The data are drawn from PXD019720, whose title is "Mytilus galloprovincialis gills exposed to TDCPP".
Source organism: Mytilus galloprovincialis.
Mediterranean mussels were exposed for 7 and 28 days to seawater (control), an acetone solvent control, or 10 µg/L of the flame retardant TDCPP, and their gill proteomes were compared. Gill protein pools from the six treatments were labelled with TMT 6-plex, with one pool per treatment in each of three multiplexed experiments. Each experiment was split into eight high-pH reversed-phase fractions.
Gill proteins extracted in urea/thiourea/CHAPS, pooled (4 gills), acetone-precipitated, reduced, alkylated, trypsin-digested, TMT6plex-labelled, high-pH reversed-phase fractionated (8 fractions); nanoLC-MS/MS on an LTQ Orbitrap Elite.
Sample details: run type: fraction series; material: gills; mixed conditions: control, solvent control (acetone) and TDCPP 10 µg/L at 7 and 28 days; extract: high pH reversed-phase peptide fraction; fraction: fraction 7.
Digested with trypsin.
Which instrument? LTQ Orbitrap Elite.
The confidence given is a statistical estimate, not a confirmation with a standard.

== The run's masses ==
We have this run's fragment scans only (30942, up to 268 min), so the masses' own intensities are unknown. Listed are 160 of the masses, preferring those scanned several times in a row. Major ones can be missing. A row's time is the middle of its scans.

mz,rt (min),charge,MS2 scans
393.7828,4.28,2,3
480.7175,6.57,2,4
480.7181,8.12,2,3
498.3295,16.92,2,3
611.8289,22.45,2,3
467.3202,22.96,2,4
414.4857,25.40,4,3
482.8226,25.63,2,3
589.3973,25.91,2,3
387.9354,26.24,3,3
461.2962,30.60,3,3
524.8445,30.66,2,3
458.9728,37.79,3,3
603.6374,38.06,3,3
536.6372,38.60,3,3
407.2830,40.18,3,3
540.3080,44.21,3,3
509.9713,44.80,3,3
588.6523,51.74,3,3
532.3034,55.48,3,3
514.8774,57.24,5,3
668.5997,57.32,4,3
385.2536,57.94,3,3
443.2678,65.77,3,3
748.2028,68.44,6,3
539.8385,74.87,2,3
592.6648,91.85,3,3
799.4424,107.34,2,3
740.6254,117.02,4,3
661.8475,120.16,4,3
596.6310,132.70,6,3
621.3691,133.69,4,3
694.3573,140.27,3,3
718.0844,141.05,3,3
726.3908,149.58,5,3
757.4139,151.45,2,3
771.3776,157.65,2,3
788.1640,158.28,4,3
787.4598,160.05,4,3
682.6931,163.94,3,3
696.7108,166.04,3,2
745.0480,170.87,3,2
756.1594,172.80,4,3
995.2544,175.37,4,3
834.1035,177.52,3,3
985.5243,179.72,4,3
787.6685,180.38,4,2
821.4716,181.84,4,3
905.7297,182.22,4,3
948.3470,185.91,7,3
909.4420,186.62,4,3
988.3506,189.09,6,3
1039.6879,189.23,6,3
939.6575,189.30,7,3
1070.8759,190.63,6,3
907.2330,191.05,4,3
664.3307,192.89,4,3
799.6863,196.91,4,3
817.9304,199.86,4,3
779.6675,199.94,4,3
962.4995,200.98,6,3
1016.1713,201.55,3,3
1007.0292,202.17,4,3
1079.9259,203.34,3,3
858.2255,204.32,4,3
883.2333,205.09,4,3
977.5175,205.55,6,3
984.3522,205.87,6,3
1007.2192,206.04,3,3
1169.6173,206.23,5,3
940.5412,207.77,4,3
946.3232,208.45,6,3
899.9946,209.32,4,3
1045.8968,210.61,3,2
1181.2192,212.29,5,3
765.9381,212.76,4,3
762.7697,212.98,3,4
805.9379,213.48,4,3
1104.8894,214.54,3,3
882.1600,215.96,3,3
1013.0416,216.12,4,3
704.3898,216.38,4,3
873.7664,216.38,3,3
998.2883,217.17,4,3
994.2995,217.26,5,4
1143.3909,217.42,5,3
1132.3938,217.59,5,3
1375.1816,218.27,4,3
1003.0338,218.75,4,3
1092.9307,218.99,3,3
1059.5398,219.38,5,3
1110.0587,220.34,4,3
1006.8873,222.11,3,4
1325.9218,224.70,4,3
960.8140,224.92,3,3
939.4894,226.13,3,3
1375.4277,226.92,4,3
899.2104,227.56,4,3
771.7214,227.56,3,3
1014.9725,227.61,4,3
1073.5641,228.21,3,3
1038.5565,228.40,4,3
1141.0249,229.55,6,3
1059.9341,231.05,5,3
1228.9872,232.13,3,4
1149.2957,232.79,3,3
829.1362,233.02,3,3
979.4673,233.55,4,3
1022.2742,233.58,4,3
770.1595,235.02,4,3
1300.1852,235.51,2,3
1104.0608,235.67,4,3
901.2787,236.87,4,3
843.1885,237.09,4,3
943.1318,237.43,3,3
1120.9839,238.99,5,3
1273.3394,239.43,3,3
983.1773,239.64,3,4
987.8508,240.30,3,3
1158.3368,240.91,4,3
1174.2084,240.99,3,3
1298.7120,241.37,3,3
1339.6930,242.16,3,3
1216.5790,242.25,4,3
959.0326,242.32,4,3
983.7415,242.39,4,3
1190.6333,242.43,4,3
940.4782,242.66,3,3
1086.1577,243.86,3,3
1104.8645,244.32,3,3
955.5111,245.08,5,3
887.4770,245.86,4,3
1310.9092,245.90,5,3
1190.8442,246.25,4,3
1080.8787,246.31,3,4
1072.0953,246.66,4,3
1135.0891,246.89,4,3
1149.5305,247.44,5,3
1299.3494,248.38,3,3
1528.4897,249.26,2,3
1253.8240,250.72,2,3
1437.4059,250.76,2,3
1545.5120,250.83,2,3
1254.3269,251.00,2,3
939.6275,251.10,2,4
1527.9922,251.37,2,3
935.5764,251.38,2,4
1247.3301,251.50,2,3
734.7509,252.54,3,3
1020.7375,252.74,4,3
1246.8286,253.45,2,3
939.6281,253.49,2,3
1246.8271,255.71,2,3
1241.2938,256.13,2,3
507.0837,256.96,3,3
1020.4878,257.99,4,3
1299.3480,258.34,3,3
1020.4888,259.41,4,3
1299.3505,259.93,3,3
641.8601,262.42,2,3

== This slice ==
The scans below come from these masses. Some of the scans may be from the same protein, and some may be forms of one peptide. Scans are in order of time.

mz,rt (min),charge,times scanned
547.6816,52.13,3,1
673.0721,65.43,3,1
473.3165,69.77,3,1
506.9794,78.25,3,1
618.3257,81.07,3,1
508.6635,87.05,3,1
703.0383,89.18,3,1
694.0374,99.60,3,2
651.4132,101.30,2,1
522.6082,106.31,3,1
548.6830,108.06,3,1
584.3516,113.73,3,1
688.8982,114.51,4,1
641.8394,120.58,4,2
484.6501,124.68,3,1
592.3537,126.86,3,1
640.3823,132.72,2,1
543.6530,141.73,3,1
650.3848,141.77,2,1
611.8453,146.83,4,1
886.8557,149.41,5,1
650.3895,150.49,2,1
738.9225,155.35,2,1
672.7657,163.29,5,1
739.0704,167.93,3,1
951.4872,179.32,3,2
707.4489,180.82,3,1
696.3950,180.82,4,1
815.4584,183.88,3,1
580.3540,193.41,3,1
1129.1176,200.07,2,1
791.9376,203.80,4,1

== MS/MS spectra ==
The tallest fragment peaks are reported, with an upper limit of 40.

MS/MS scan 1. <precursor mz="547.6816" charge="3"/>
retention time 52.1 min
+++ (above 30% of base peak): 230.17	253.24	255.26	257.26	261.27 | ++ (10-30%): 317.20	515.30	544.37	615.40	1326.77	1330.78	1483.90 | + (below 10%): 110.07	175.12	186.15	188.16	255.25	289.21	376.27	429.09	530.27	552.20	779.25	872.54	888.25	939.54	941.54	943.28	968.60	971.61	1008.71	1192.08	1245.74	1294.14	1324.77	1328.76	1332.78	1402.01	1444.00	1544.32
Ions assigned:
376.27,y1 +K(+229.16)
544.37,y3 +PA
615.40,y4 +A
317.20,b1 +(+229.16)-S
515.30,b3 +PT
289.21,a1
230.17,cleaved tag
Call: (+229.16)-SPTPGK(+229.16)APAK(+229.16)
Probability correct: 85%

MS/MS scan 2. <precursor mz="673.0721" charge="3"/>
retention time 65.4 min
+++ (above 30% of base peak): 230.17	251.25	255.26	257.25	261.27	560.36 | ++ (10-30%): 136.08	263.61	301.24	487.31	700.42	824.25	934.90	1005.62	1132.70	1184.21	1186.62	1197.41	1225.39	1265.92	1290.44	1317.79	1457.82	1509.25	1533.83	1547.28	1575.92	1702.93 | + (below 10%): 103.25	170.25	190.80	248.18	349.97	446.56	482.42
Ions assigned:
560.36,y3 +PSK(+229.16)
1132.70,y7
1317.79,y9 +QG
487.31,b3 +(+229.16)-VSA
700.42,b5 +VN
301.24,a1
230.17,cleaved tag
Call: (+229.16)-VSAVNQGGTGK(+229.16)PSK(+229.16)
Probability correct: 90%

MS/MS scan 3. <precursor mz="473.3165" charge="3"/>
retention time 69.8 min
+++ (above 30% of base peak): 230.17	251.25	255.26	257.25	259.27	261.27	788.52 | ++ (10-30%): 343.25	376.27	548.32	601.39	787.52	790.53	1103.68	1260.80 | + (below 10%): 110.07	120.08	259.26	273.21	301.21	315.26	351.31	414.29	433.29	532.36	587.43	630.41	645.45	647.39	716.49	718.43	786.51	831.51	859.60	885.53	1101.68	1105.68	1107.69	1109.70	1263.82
Ions assigned:
376.27,y1 +K(+229.16)
548.32,y3 +GD
647.39,y4 +V
718.43,y5 +A
831.51,y6 +I
587.43,b1 +(+229.16)-K(+229.16)
230.17,cleaved tag
Call: (+229.16)-K(+229.16)IAVGDK(+229.16)
Probability correct: 90%

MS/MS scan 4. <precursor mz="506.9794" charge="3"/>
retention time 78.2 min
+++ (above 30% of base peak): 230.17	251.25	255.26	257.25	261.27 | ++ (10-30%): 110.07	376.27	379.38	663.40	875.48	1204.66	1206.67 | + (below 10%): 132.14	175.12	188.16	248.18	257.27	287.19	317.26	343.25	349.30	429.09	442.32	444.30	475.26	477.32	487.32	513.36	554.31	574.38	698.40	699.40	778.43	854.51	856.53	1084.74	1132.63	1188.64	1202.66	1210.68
Ions assigned:
376.27,y1 +K(+229.16)
477.32,y2 +T
663.40,y3 +W
778.43,y4 +D
875.48,y5 +P
287.19,b1 +(+229.16)-G
856.53,b4 +K(+229.16)PD
230.17,cleaved tag
Call: (+229.16)-GK(+229.16)PDWTK(+229.16)
Probability correct: 90%

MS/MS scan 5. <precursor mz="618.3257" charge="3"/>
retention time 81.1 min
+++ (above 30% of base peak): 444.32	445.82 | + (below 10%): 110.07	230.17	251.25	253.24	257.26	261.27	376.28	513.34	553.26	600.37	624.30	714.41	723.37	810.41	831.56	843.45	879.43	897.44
Ions assigned:
376.28,y1 +K(+229.16)
513.34,y2 +H
600.37,y3 +S
714.41,y4 +N
843.45,y5 +E
553.26,b2 +(+229.16)-YC(+57.02)
624.30,b3 +A
723.37,b4 +V
810.41,b5 +S
897.44,b6 +S
879.43,b6-H2O
110.07,Imm-H
230.17,cleaved tag
Call: (+229.16)-YC(+57.02)AVSSIENSHK(+229.16)
Probability correct: 90%

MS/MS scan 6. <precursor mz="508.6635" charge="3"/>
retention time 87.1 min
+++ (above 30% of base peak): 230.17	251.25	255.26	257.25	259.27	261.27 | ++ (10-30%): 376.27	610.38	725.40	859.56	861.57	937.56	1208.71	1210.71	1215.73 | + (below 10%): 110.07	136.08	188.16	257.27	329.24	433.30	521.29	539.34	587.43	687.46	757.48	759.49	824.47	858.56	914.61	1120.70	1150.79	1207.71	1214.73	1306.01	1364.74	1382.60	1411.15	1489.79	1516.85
Ions assigned:
376.27,y1 +K(+229.16)
539.34,y2 +Y
610.38,y3 +A
725.40,y4 +D
824.47,y5 +V
937.56,y6 +L
587.43,b1 +(+229.16)-K(+229.16)
914.61,b4 +LVD
136.08,Imm-Y
230.17,cleaved tag
Call: (+229.16)-K(+229.16)LVDAYK(+229.16)
Probability correct: 90%

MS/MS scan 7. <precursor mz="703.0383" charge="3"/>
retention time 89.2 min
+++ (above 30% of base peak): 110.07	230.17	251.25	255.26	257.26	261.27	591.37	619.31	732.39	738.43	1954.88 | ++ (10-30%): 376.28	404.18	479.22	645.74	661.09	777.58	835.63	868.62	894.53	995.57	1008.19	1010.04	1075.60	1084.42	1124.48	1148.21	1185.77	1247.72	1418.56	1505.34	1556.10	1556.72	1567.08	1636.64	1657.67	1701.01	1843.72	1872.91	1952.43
Ions assigned:
376.28,y1 +K(+229.16)
591.37,y3 +SQ
738.43,y4 +F
894.53,y6 +GV
995.57,y7 +T
619.31,b3 +(+229.16)-QTC(+57.02)
732.39,b4 +I
110.07,Imm-H
230.17,cleaved tag
Call: (+229.16)-QTC(+57.02)IHGDATGVFSQK(+229.16)
Probability correct: 99%

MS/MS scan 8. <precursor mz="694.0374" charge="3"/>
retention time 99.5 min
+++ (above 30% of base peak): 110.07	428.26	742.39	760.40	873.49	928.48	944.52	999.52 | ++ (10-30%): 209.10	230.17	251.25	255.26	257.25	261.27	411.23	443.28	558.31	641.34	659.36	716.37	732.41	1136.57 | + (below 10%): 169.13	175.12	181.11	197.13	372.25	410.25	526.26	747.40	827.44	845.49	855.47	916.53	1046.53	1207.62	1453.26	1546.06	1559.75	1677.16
Ions assigned:
175.12,y1 +R
428.26,y4 +PVG
827.44,y8
928.48,y9 +T
999.52,y10 +A
1136.57,y11 +H
1207.62,y12 +A
372.25,b2 +(+229.16)-AA
443.28,b3 +A
558.31,b4 +D
659.36,b5 +T
760.40,b6 +T
873.49,b7 +L
944.52,b8 +A
410.25,y4-H2O
411.23,y4-NH3
526.26,y5-NH3
641.34,b5-H2O
742.39,b6-H2O
855.47,b7-H2O
732.41,a6
845.49,a7
916.53,a8
169.13,internal-PV-CO
181.11,internal-AH-CO
197.13,internal-PV
209.10,internal-AH
110.07,Imm-H
230.17,cleaved tag
Call: (+229.16)-AAADTTLAHATANVDPVGR
Probability correct: 99%

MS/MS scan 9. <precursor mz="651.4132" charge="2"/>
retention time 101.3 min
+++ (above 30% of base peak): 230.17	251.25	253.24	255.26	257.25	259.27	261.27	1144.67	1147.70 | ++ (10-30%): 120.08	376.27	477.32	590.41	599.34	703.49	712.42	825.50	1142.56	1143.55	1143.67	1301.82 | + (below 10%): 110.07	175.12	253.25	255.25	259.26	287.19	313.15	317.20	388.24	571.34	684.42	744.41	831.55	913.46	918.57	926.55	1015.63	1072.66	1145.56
Ions assigned:
376.27,y1 +K(+229.16)
477.32,y2 +T
590.41,y3 +L
703.49,y4 +L
831.55,y5 +Q
1015.63,y7 +PS
287.19,b1 +(+229.16)-G
599.34,b4 +PSQ
712.42,b5 +L
825.50,b6 +L
926.55,b7 +T
571.34,a4
684.42,a5
1301.82,precursor
230.17,cleaved tag
Call: (+229.16)-GPSQLLTK(+229.16)
Probability correct: 90%

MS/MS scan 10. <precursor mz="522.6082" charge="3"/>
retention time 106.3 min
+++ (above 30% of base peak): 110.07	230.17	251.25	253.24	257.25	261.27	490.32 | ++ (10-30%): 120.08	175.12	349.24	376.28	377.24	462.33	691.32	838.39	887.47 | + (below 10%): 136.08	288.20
Ions assigned:
175.12,y1 +R
288.20,y2 +I
691.32,y5 +C(+57.02)NE
838.39,y6 +F
377.24,b1 +(+229.16)-F
490.32,b2 +I
349.24,a1
462.33,a2
110.07,Imm-H
120.08,Imm-F
230.17,cleaved tag
Call: (+229.16)-FIHTFC(+57.02)NEIR
Probability correct: 95%

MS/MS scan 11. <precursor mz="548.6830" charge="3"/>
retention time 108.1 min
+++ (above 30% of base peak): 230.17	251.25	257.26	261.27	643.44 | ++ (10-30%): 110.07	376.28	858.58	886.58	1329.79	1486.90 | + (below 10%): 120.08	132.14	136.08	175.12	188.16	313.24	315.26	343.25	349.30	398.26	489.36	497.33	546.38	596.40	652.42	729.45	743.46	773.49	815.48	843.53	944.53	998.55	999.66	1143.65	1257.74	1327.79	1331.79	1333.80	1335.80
Ions assigned:
376.28,y1 +K(+229.16)
489.36,y2 +L
652.42,y3 +Y
815.48,y4 +Y
944.53,y5 +E
343.25,b1 +(+229.16)-L
315.26,a1
136.08,Imm-Y
230.17,cleaved tag
Call: (+229.16)-LK(+229.16)EYYLK(+229.16)
Probability correct: 90%
Likely co-fragmented peptide: (+229.16)-EK(+229.16)GIIPGIK(+229.16) (3+, m/z 548.03): y3 546.38, y4 643.44, b3 773.49, b4 886.58, b5 999.66

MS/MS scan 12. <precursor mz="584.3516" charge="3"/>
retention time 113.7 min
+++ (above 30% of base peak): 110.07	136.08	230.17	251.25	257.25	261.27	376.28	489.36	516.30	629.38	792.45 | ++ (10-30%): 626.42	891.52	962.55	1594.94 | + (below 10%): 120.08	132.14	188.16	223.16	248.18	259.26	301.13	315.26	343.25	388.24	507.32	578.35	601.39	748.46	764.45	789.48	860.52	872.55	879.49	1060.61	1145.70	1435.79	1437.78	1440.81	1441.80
Ions assigned:
376.28,y1 +K(+229.16)
489.36,y2 +L
626.42,y3 +H
789.48,y4 +Y
860.52,y5 +A
388.24,b2 +(+229.16)-SA
516.30,b3 +Q
629.38,b4 +L
792.45,b5 +Y
891.52,b6 +V
962.55,b7 +A
601.39,a4
764.45,a5
301.13,internal-YH
110.07,Imm-H
136.08,Imm-Y
230.17,cleaved tag
Call: (+229.16)-SAQLYVAYHLK(+229.16)
Probability correct: 90%

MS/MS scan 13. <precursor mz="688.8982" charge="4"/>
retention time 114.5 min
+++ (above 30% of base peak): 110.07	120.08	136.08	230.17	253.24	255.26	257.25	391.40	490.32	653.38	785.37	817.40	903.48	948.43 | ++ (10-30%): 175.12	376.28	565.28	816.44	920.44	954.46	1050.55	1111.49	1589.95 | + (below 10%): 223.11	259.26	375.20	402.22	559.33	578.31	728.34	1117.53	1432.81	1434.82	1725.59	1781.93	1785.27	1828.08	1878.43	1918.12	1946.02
Ions assigned:
376.28,y1 +K(+229.16)
490.32,y2 +N
653.38,y3 +Y
816.44,y4 +Y
903.48,y5 +S
1050.55,y6 +F
1589.95,b8
120.08,Imm-F
136.08,Imm-Y
230.17,cleaved tag
Call: (+229.16)-K(+229.16)TK(+229.16)QDTAEIFSYYNK(+229.16)
Probability correct: 99%

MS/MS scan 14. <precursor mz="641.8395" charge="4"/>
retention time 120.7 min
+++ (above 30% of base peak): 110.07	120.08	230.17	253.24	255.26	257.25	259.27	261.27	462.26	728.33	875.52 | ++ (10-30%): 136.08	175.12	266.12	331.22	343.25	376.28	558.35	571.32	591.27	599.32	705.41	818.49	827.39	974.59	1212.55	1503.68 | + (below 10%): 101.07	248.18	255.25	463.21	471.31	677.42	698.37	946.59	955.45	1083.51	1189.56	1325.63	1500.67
Ions assigned:
175.12,y1 +R
463.21,y3 +C(+57.02)Q
591.27,y4 +Q
728.33,y5 +H
827.39,y6 +V
955.45,y7 +Q
1083.51,y8 +Q
1212.55,y9 +E
1325.63,y10 +I
343.25,b1 +(+229.16)-L
471.31,b2 +Q
558.35,b3 +S
705.41,b4 +F
818.49,b5 +L
875.52,b6 +G
974.59,b7 +V
677.42,a4
946.59,a7
266.12,internal-HQ
101.07,Imm-Q
110.07,Imm-H
120.08,Imm-F
230.17,cleaved tag
Call: (+229.16)-LQSFLGVHQIEQQVHQC(+57.02)QR
Probability correct: 99%

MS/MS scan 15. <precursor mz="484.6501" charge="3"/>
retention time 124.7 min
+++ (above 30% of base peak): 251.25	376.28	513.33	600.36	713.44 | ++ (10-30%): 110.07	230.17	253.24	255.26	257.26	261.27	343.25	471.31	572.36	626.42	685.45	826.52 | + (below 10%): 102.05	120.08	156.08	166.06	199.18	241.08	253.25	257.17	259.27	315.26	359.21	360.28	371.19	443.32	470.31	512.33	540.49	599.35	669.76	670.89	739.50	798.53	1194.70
Ions assigned:
376.28,y1 +K(+229.16)
513.33,y2 +H
257.17,y2++
626.42,y3 +I
739.50,y4 +I
343.25,b1 +(+229.16)-L
471.31,b2 +Q
600.36,b3 +E
713.44,b4 +L
826.52,b5 +I
315.26,a1
443.32,a2
572.36,a3
685.45,a4
798.53,a5
371.19,internal-QEL
102.05,Imm-E
110.07,Imm-H
230.17,cleaved tag
Call: (+229.16)-LQELIIHK(+229.16)
Probability correct: 99%

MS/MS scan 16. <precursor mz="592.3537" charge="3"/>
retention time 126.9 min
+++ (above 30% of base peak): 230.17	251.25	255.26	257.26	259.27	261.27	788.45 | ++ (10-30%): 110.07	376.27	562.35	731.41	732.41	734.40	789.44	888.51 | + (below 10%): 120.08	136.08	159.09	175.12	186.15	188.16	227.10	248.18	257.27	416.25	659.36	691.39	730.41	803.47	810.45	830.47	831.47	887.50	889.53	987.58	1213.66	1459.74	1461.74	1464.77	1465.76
Ions assigned:
376.27,y1 +K(+229.16)
562.35,y2 +W
691.39,y3 +E
788.45,y4 +P
416.25,b1 +(+229.16)-W
159.09,Imm-W
230.17,cleaved tag
Call: (+229.16)-WK(+229.16)DVPEWK(+229.16)
Probability correct: 90%

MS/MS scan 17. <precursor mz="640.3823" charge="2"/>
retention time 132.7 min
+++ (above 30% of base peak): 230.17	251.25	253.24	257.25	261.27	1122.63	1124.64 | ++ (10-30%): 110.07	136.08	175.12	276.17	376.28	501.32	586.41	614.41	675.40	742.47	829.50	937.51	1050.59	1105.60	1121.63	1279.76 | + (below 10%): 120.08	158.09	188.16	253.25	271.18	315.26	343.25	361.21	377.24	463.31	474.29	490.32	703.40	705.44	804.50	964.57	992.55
Ions assigned:
175.12,y1 +R
937.51,y8
343.25,b1 +(+229.16)-L
501.32,b3 +GT
614.41,b4 +I
742.47,b5 +Q
829.50,b6 +S
992.55,b7 +Y
158.09,y1-NH3
271.18,y2-NH3
315.26,a1
586.41,a4
964.57,a7
1279.76,precursor
136.08,Imm-Y
230.17,cleaved tag
Call: (+229.16)-LGTIQSYIR
Probability correct: 99%

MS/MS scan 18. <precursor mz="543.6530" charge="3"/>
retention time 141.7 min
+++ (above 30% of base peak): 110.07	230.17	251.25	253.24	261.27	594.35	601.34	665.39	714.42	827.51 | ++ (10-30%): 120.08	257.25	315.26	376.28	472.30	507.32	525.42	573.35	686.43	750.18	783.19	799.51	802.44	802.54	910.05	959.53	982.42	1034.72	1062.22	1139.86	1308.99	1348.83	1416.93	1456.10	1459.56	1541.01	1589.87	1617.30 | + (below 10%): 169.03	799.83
Ions assigned:
376.28,y1 +K(+229.16)
507.32,y2 +M
594.35,y3 +S
665.39,y4 +A
802.44,y5 +H
472.30,b2 +(+229.16)-LE
601.34,b3 +E
714.42,b4 +I
827.51,b5 +L
315.26,a1
573.35,a3
686.43,a4
799.51,a5
110.07,Imm-H
230.17,cleaved tag
Call: (+229.16)-LEEILHASMK(+229.16)
Probability correct: 99%

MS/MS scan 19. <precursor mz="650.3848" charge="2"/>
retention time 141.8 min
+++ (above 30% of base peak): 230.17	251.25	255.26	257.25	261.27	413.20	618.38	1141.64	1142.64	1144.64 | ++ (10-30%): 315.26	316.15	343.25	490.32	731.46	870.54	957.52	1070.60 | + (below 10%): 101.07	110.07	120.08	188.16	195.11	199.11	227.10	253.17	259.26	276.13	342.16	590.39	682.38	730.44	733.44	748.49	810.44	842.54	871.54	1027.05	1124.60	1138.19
Ions assigned:
316.15,y3 +PEA
413.20,y4 +P
682.38,y6 +LR
810.44,y7 +Q
957.52,y8 +F
343.25,b1 +(+229.16)-L
490.32,b2 +F
618.38,b3 +Q
731.46,b4 +L
870.54,b5-NH3
315.26,a1
590.39,a3
101.07,Imm-Q
120.08,Imm-F
230.17,cleaved tag
Call: (+229.16)-LFQLRPPEA
Probability correct: 99%

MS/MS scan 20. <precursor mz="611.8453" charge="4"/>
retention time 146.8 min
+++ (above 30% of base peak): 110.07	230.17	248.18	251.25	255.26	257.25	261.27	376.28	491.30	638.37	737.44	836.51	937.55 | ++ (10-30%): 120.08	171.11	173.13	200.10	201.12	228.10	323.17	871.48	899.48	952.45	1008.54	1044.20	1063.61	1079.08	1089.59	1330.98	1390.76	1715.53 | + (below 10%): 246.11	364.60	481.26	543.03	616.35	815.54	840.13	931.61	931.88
Ions assigned:
376.28,y1 +K(+229.16)
491.30,y2 +D
638.37,y3 +F
737.44,y4 +V
836.51,y5 +V
937.55,y6 +T
228.10,internal-GTS-H2O
246.11,internal-GTS
110.07,Imm-H
120.08,Imm-F
230.17,cleaved tag
Call: (+229.16)-LGTSIADISPWHTVVFDK(+229.16)
Probability correct: 90%

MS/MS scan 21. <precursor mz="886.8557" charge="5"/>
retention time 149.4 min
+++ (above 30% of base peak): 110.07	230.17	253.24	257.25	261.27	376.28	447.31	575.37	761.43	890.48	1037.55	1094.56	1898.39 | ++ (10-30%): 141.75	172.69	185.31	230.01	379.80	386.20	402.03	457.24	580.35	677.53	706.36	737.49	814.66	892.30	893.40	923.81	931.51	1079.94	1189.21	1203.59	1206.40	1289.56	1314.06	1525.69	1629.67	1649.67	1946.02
Ions assigned:
376.28,y1 +K(+229.16)
447.31,y2 +A
575.37,y3 +Q
761.43,y5 +GE
890.48,y6 +E
1037.55,y7 +F
1094.56,y8 +G
706.36,b4
110.07,Imm-H
230.17,cleaved tag
Call: (+229.16)-AFEEMDK(+229.16)DGSGSLTK(+229.16)EELEAGLSSHGFEGEQAK(+229.16)
Probability correct: 90%

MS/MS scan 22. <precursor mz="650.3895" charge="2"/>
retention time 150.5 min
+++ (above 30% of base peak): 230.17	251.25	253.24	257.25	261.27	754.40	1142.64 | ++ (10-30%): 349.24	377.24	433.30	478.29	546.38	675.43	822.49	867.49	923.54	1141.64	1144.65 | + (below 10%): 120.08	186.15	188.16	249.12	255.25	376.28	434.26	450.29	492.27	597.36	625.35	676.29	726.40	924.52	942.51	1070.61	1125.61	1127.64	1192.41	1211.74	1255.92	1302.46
Ions assigned:
376.28,y1 +K(+229.16)
433.30,y2 +G
546.38,y3 +L
675.43,y4 +E
822.49,y5 +F
923.54,y6 +T
377.24,b1 +(+229.16)-F
478.29,b2 +T
625.35,b3 +F
754.40,b4 +E
867.49,b5 +L
349.24,a1
450.29,a2
597.36,a3
726.40,a4
120.08,Imm-F
230.17,cleaved tag
Call: (+229.16)-FTFELGK(+229.16)
Probability correct: 99%

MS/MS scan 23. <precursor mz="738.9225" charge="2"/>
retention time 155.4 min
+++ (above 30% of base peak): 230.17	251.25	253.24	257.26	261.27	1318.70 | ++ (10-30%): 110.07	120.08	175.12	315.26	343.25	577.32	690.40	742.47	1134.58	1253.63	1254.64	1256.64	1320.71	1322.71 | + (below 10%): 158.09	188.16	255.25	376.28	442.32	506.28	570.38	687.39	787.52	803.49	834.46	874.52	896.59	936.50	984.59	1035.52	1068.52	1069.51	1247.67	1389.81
Ions assigned:
175.12,y1 +R
1035.52,y9
1134.58,y10 +V
343.25,b1 +(+229.16)-L
442.32,b2 +V
570.38,b3 +Q
742.47,b5 +TA
984.59,b7 +LE
158.09,y1-NH3
315.26,a1
120.08,Imm-F
230.17,cleaved tag
Call: (+229.16)-LVQTALENFGR
Probability correct: 90%

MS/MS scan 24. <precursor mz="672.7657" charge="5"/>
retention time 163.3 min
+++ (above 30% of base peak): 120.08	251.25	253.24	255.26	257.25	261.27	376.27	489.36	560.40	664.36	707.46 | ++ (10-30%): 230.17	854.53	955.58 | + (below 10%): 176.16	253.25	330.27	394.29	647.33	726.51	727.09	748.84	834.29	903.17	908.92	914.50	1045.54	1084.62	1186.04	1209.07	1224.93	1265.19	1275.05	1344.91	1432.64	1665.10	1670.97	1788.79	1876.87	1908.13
Ions assigned:
376.27,y1 +K(+229.16)
489.36,y2 +L
560.40,y3 +A
707.46,y4 +F
854.53,y5 +F
955.58,y6 +T
1084.62,y7 +E
664.36,b3 +(+229.16)-YRD
647.33,b3-NH3
120.08,Imm-F
230.17,cleaved tag
Call: (+229.16)-YRDPNERPGDFDNK(+229.16)LETFFALK(+229.16)
Probability correct: 90%

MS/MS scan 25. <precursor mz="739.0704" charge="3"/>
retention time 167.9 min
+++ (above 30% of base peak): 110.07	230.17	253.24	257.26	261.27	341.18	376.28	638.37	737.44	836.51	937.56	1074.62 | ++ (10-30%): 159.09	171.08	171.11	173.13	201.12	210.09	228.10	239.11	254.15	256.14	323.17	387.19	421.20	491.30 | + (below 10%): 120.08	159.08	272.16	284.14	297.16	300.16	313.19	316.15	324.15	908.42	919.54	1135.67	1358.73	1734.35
Relative to scan 20, the neutral mass is about 229.16 Da lighter. The peaks in common include that scan's y1, y2, y3, y4, y5 and y6.
Ions assigned:
376.28,y1 +K(+229.16)
491.30,y2 +D
638.37,y3 +F
737.44,y4 +V
836.51,y5 +V
937.56,y6 +T
1074.62,y7 +H
171.11,b2 +LG
272.16,b3 +T
919.54,y6-H2O
254.15,b3-H2O
341.18,b4-H2O
159.08,internal-GT
173.13,internal-SI-CO
201.12,internal-SI
239.11,internal-HT
256.14,internal-PW-CO
284.14,internal-PW
300.16,internal-IAD
316.15,internal-DIS
324.15,internal-WH
387.19,internal-SIAD
421.20,internal-PWH
110.07,Imm-H
120.08,Imm-F
159.09,Imm-W
230.17,cleaved tag
Call: LGTSIADISPWHTVVFDK(+229.16)
Probability correct: 99%

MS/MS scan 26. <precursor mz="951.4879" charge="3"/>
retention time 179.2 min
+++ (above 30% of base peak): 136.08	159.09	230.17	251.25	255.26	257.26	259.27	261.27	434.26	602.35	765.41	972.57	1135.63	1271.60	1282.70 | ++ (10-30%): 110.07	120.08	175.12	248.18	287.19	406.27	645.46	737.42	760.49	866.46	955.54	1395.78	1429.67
Ions assigned:
175.12,y1 +R
645.46,y3 +K(+229.16)I
760.49,y4 +D
972.57,y6 +PD
1135.63,y7 +Y
1282.70,y8 +F
1395.78,y9 +L
287.19,b1 +(+229.16)-G
434.26,b2 +F
602.35,b4 +PA
765.41,b5 +Y
866.46,b6 +T
1271.60,b10
955.54,y6-NH3
406.27,a2
737.42,a5
120.08,Imm-F
136.08,Imm-Y
159.09,Imm-W
230.17,cleaved tag
Call: (+229.16)-GFPAYTTSC(+57.02)GWLFYPDDK(+229.16)IR
Probability correct: 99%

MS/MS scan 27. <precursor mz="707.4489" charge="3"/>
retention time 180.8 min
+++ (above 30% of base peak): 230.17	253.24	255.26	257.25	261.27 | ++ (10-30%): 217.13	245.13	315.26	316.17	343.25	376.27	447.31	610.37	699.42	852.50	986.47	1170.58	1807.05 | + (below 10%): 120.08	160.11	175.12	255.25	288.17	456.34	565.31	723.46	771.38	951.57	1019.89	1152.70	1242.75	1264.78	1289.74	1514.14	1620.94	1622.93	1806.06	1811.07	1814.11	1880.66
Ions assigned:
376.27,y1 +K(+229.16)
447.31,y2 +A
610.37,y3 +Y
723.46,y4 +L
852.50,y5 +E
951.57,y6 +V
343.25,b1 +(+229.16)-I
456.34,b2 +L
699.42,b4 +QD
315.26,a1
230.17,cleaved tag
Call: (+229.16)-ILQDLK(+229.16)VELYAK(+229.16)
Probability correct: 99%

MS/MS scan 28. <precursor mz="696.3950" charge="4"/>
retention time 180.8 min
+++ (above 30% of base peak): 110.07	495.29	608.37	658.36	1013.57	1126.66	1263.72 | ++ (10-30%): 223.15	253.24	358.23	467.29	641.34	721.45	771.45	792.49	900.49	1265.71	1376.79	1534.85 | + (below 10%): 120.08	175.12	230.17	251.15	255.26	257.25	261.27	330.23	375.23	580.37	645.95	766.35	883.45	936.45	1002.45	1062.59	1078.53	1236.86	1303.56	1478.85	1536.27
Ions assigned:
175.12,y1 +R
375.23,y3 +SL
658.36,y5 +PW
771.45,y6 +I
900.49,y7 +E
1013.57,y8 +L
1126.66,y9 +I
1263.72,y10 +H
1376.79,y11 +L
1534.85,y13 +GT
358.23,b1 +(+229.16)-Q
495.29,b2 +H
608.37,b3 +L
721.45,b4 +L
792.49,b5 +A
641.34,y5-NH3
330.23,a1
467.29,a2
580.37,a3
223.15,internal-HL-CO
251.15,internal-HL
110.07,Imm-H
230.17,cleaved tag
Call: (+229.16)-QHLLAVGDNAGTLHILEIPWSLR
Probability correct: 99%

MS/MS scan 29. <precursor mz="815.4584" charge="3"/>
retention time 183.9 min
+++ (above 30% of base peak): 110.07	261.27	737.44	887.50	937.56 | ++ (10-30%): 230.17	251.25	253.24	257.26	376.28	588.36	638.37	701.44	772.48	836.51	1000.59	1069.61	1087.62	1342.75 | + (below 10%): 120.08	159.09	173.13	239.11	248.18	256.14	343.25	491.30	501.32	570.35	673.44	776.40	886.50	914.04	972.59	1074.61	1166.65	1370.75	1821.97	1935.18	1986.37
The same neutral mass as scan 20, at another charge, but 37 min later. The peaks in common include scan 20's y1, y2, y3, y4, y5 and y6.
Ions assigned:
376.28,y1 +K(+229.16)
491.30,y2 +D
638.37,y3 +F
737.44,y4 +V
836.51,y5 +V
937.56,y6 +T
1074.61,y7 +H
343.25,b1 +(+229.16)-L
501.32,b3 +GT
588.36,b4 +S
701.44,b5 +I
772.48,b6 +A
887.50,b7 +D
1000.59,b8 +I
1087.62,b9 +S
1370.75,b11 +PW
570.35,b4-H2O
1069.61,b9-H2O
673.44,a5
972.59,a8
1342.75,a11
239.11,internal-HT
110.07,Imm-H
120.08,Imm-F
159.09,Imm-W
230.17,cleaved tag
Call: (+229.16)-LGTSIADISPWHTVVFDK(+229.16)
Probability correct: 99%

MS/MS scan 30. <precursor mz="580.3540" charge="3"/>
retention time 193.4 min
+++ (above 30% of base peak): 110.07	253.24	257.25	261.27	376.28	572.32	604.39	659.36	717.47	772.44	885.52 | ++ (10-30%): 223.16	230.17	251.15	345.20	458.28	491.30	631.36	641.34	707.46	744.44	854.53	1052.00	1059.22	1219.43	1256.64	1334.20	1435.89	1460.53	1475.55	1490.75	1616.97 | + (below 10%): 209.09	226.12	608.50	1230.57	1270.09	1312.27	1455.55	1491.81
Ions assigned:
376.28,y1 +K(+229.16)
491.30,y2 +D
604.39,y3 +L
717.47,y4 +L
854.53,y5 +H
345.20,b1 +(+229.16)-D
458.28,b2 +I
572.32,b3 +N
659.36,b4 +S
772.44,b5 +I
885.52,b6 +L
641.34,b4-H2O
631.36,a4
744.44,a5
223.16,internal-LH-CO
251.15,internal-LH
110.07,Imm-H
230.17,cleaved tag
Call: (+229.16)-DINSILHLLDK(+229.16)
Probability correct: 99%

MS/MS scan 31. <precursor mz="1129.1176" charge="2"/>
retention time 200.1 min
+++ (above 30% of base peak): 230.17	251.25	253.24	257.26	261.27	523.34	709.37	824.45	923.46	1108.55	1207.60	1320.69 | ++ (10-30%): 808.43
Ions assigned:
523.34,y2 +FK(+229.16)
824.45,y4 +WD
709.37,b5
808.43,b6 +V
923.46,b7 +D
1108.55,b9 +GQ
1207.60,b10 +V
1320.69,b11 +I
230.17,cleaved tag
Call: (+229.16)-FSTSGVDGQVIIWDFK(+229.16)
Probability correct: 99%

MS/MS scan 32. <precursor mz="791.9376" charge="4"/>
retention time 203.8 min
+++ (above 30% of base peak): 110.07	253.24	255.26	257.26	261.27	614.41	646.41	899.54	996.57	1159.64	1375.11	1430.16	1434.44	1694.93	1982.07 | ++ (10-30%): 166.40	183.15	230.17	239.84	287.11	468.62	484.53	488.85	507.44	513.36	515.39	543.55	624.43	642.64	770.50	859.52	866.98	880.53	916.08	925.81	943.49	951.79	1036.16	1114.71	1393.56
Ions assigned:
646.41,y4
859.52,y6 +NV
996.57,y7 +H
1159.64,y8 +Y
513.36,b3 +(+229.16)-VLA
614.41,b4 +T
770.50,b6 +VG
899.54,b7 +E
110.07,Imm-H
230.17,cleaved tag
Call: (+229.16)-VLATVGEPINPEAWLWYHNVVGNK(+229.16)
Probability correct: 90%

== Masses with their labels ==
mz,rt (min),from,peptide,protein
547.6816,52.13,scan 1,(+229.16)-SPTPGK(+229.16)APAK(+229.16),WD repeat-containing protein 63 (A0A8B6FPZ4)
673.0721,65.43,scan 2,(+229.16)-VSAVNQGGTGK(+229.16)PSK(+229.16),non-specific serine/threonine protein kinase (A0A8B6EEP5)
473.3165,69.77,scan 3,(+229.16)-K(+229.16)IAVGDK(+229.16),acetate--CoA ligase (A0A8B6DFH9)
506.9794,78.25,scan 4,(+229.16)-GK(+229.16)PDWTK(+229.16),non-specific serine/threonine protein kinase (A0A8B6EEP5)
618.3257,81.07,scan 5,(+229.16)-YC(+57.02)AVSSIENSHK(+229.16),WD repeat-containing protein 63 (A0A8B6FPZ4)
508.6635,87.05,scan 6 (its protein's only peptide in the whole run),(+229.16)-K(+229.16)LVDAYK(+229.16),peptidylprolyl isomerase (A0A8B6EEC5) (rests on one peptide)
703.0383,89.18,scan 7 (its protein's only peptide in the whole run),(+229.16)-QTC(+57.02)IHGDATGVFSQK(+229.16),aralkylamine N-acetyltransferase (A0A8B6CE05) (rests on one peptide)
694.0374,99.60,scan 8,(+229.16)-AAADTTLAHATANVDPVGR,Uncharacterized protein (A0A8B6HCN8)
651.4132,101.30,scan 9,(+229.16)-GPSQLLTK(+229.16),WD repeat-containing protein 63 (A0A8B6FPZ4)
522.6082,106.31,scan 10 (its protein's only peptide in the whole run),(+229.16)-FIHTFC(+57.02)NEIR,Caspase 7 (A0A8B6HMN6) (rests on one peptide)
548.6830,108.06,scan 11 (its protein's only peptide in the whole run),(+229.16)-LK(+229.16)EYYLK(+229.16),Glutathione S-transferase (A0A8B6E267) (rests on one peptide)
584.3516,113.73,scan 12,(+229.16)-SAQLYVAYHLK(+229.16),Adenylate/nucleoside-diphosphate kinase (A0A8B6FU46)
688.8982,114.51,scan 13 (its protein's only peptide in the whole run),(+229.16)-K(+229.16)TK(+229.16)QDTAEIFSYYNK(+229.16),Ig-like domain-containing protein (A0A8B6F7C7) (rests on one peptide)
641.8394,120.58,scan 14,(+229.16)-LQSFLGVHQIEQQVHQC(+57.02)QR,Tripartite motif-containing protein 2/3 (A0A8B6G0I0)
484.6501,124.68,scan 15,(+229.16)-LQELIIHK(+229.16),Adenylate/nucleoside-diphosphate kinase (A0A8B6FU46)
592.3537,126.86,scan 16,(+229.16)-WK(+229.16)DVPEWK(+229.16),Myosin XVI (A0A8B6CD56)
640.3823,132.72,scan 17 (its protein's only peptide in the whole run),(+229.16)-LGTIQSYIR,Protein sleepless (A0A8B6FX44) (rests on one peptide)
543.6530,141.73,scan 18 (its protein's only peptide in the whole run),(+229.16)-LEEILHASMK(+229.16),Steroid 21-hydroxylase (A0A8B6EI42) (rests on one peptide)
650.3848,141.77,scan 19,(+229.16)-LFQLRPPEA,acetate--CoA ligase (A0A8B6DFH9)
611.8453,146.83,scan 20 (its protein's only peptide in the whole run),(+229.16)-LGTSIADISPWHTVVFDK(+229.16),MgC1q21 (rests on one peptide)
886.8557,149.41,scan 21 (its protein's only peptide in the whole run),(+229.16)-AFEEMDK(+229.16)DGSGSLTK(+229.16)EELEAGLSSHGFEGEQAK(+229.16),Calcium kinase dependent protein (A0A3R5UB71) (rests on one peptide)
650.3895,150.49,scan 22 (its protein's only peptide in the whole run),(+229.16)-FTFELGK(+229.16),peptidylprolyl isomerase (A0A8B6G566) (rests on one peptide)
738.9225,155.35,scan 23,(+229.16)-LVQTALENFGR,Peroxisomal multifunctional enzyme type 2 (A0A8B6HP91)
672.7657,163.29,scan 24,(+229.16)-YRDPNERPGDFDNK(+229.16)LETFFALK(+229.16),Adenylate/nucleoside-diphosphate kinase (A0A8B6FU46)
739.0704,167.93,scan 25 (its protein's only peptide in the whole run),LGTSIADISPWHTVVFDK(+229.16),MgC1q21 (rests on one peptide)
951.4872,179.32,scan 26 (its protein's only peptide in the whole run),(+229.16)-GFPAYTTSC(+57.02)GWLFYPDDK(+229.16)IR,L-fuconate dehydratase (A0A8B6GRW0) (rests on one peptide)
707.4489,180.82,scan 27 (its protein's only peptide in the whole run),(+229.16)-ILQDLK(+229.16)VELYAK(+229.16),Prefoldin subunit 4 (A0A8B6GKW9) (rests on one peptide)
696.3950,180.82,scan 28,(+229.16)-QHLLAVGDNAGTLHILEIPWSLR,WD repeat-containing protein 63 (A0A8B6FPZ4)
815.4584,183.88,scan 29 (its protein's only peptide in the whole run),(+229.16)-LGTSIADISPWHTVVFDK(+229.16),MgC1q21 (rests on one peptide)
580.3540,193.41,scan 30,(+229.16)-DINSILHLLDK(+229.16),a variant or close relative of Tripartite motif-containing protein 2/3 (A0A8B6G0I0)
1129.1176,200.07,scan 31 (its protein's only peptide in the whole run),(+229.16)-FSTSGVDGQVIIWDFK(+229.16),"Actin related protein 2/3 complex, subunit 1A/1B (A0A8B6CYR1) (rests on one peptide)"
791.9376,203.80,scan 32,(+229.16)-VLATVGEPINPEAWLWYHNVVGNK(+229.16),acetate--CoA ligase (A0A8B6DFH9)

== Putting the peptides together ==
- Scans 1, 5, 9 and 28: 4 peptides of WD repeat-containing protein 63 (MGAL_10B057139, A0A8B6FPZ4). These scans cover residues 74-83, 541-552, 603-610 and 850-872 of its 966 residues.
- Scans 2 and 4: 2 peptides of non-specific serine/threonine protein kinase (MGAL_10B021125, A0A8B6EEP5). These scans cover residues 2340-2353 and 2704-2710 of its 4830 residues.
- Scans 3, 19 and 32: 3 peptides of acetate--CoA ligase (MGAL_10B092224A, A0A8B6DFH9). These scans cover residues 8-31, 244-250 and 267-275 of its 275 residues.
- Scans 12, 15 and 24: 3 peptides of Adenylate/nucleoside-diphosphate kinase (MGAL_10B006334, A0A8B6FU46). These scans cover residues 467-474, 1292-1302 and 1341-1362 of its 1372 residues.
- Scans 14 and 30: 2 peptides of Tripartite motif-containing protein 2/3 (MGAL_10B018660, A0A8B6G0I0) or of its close relatives.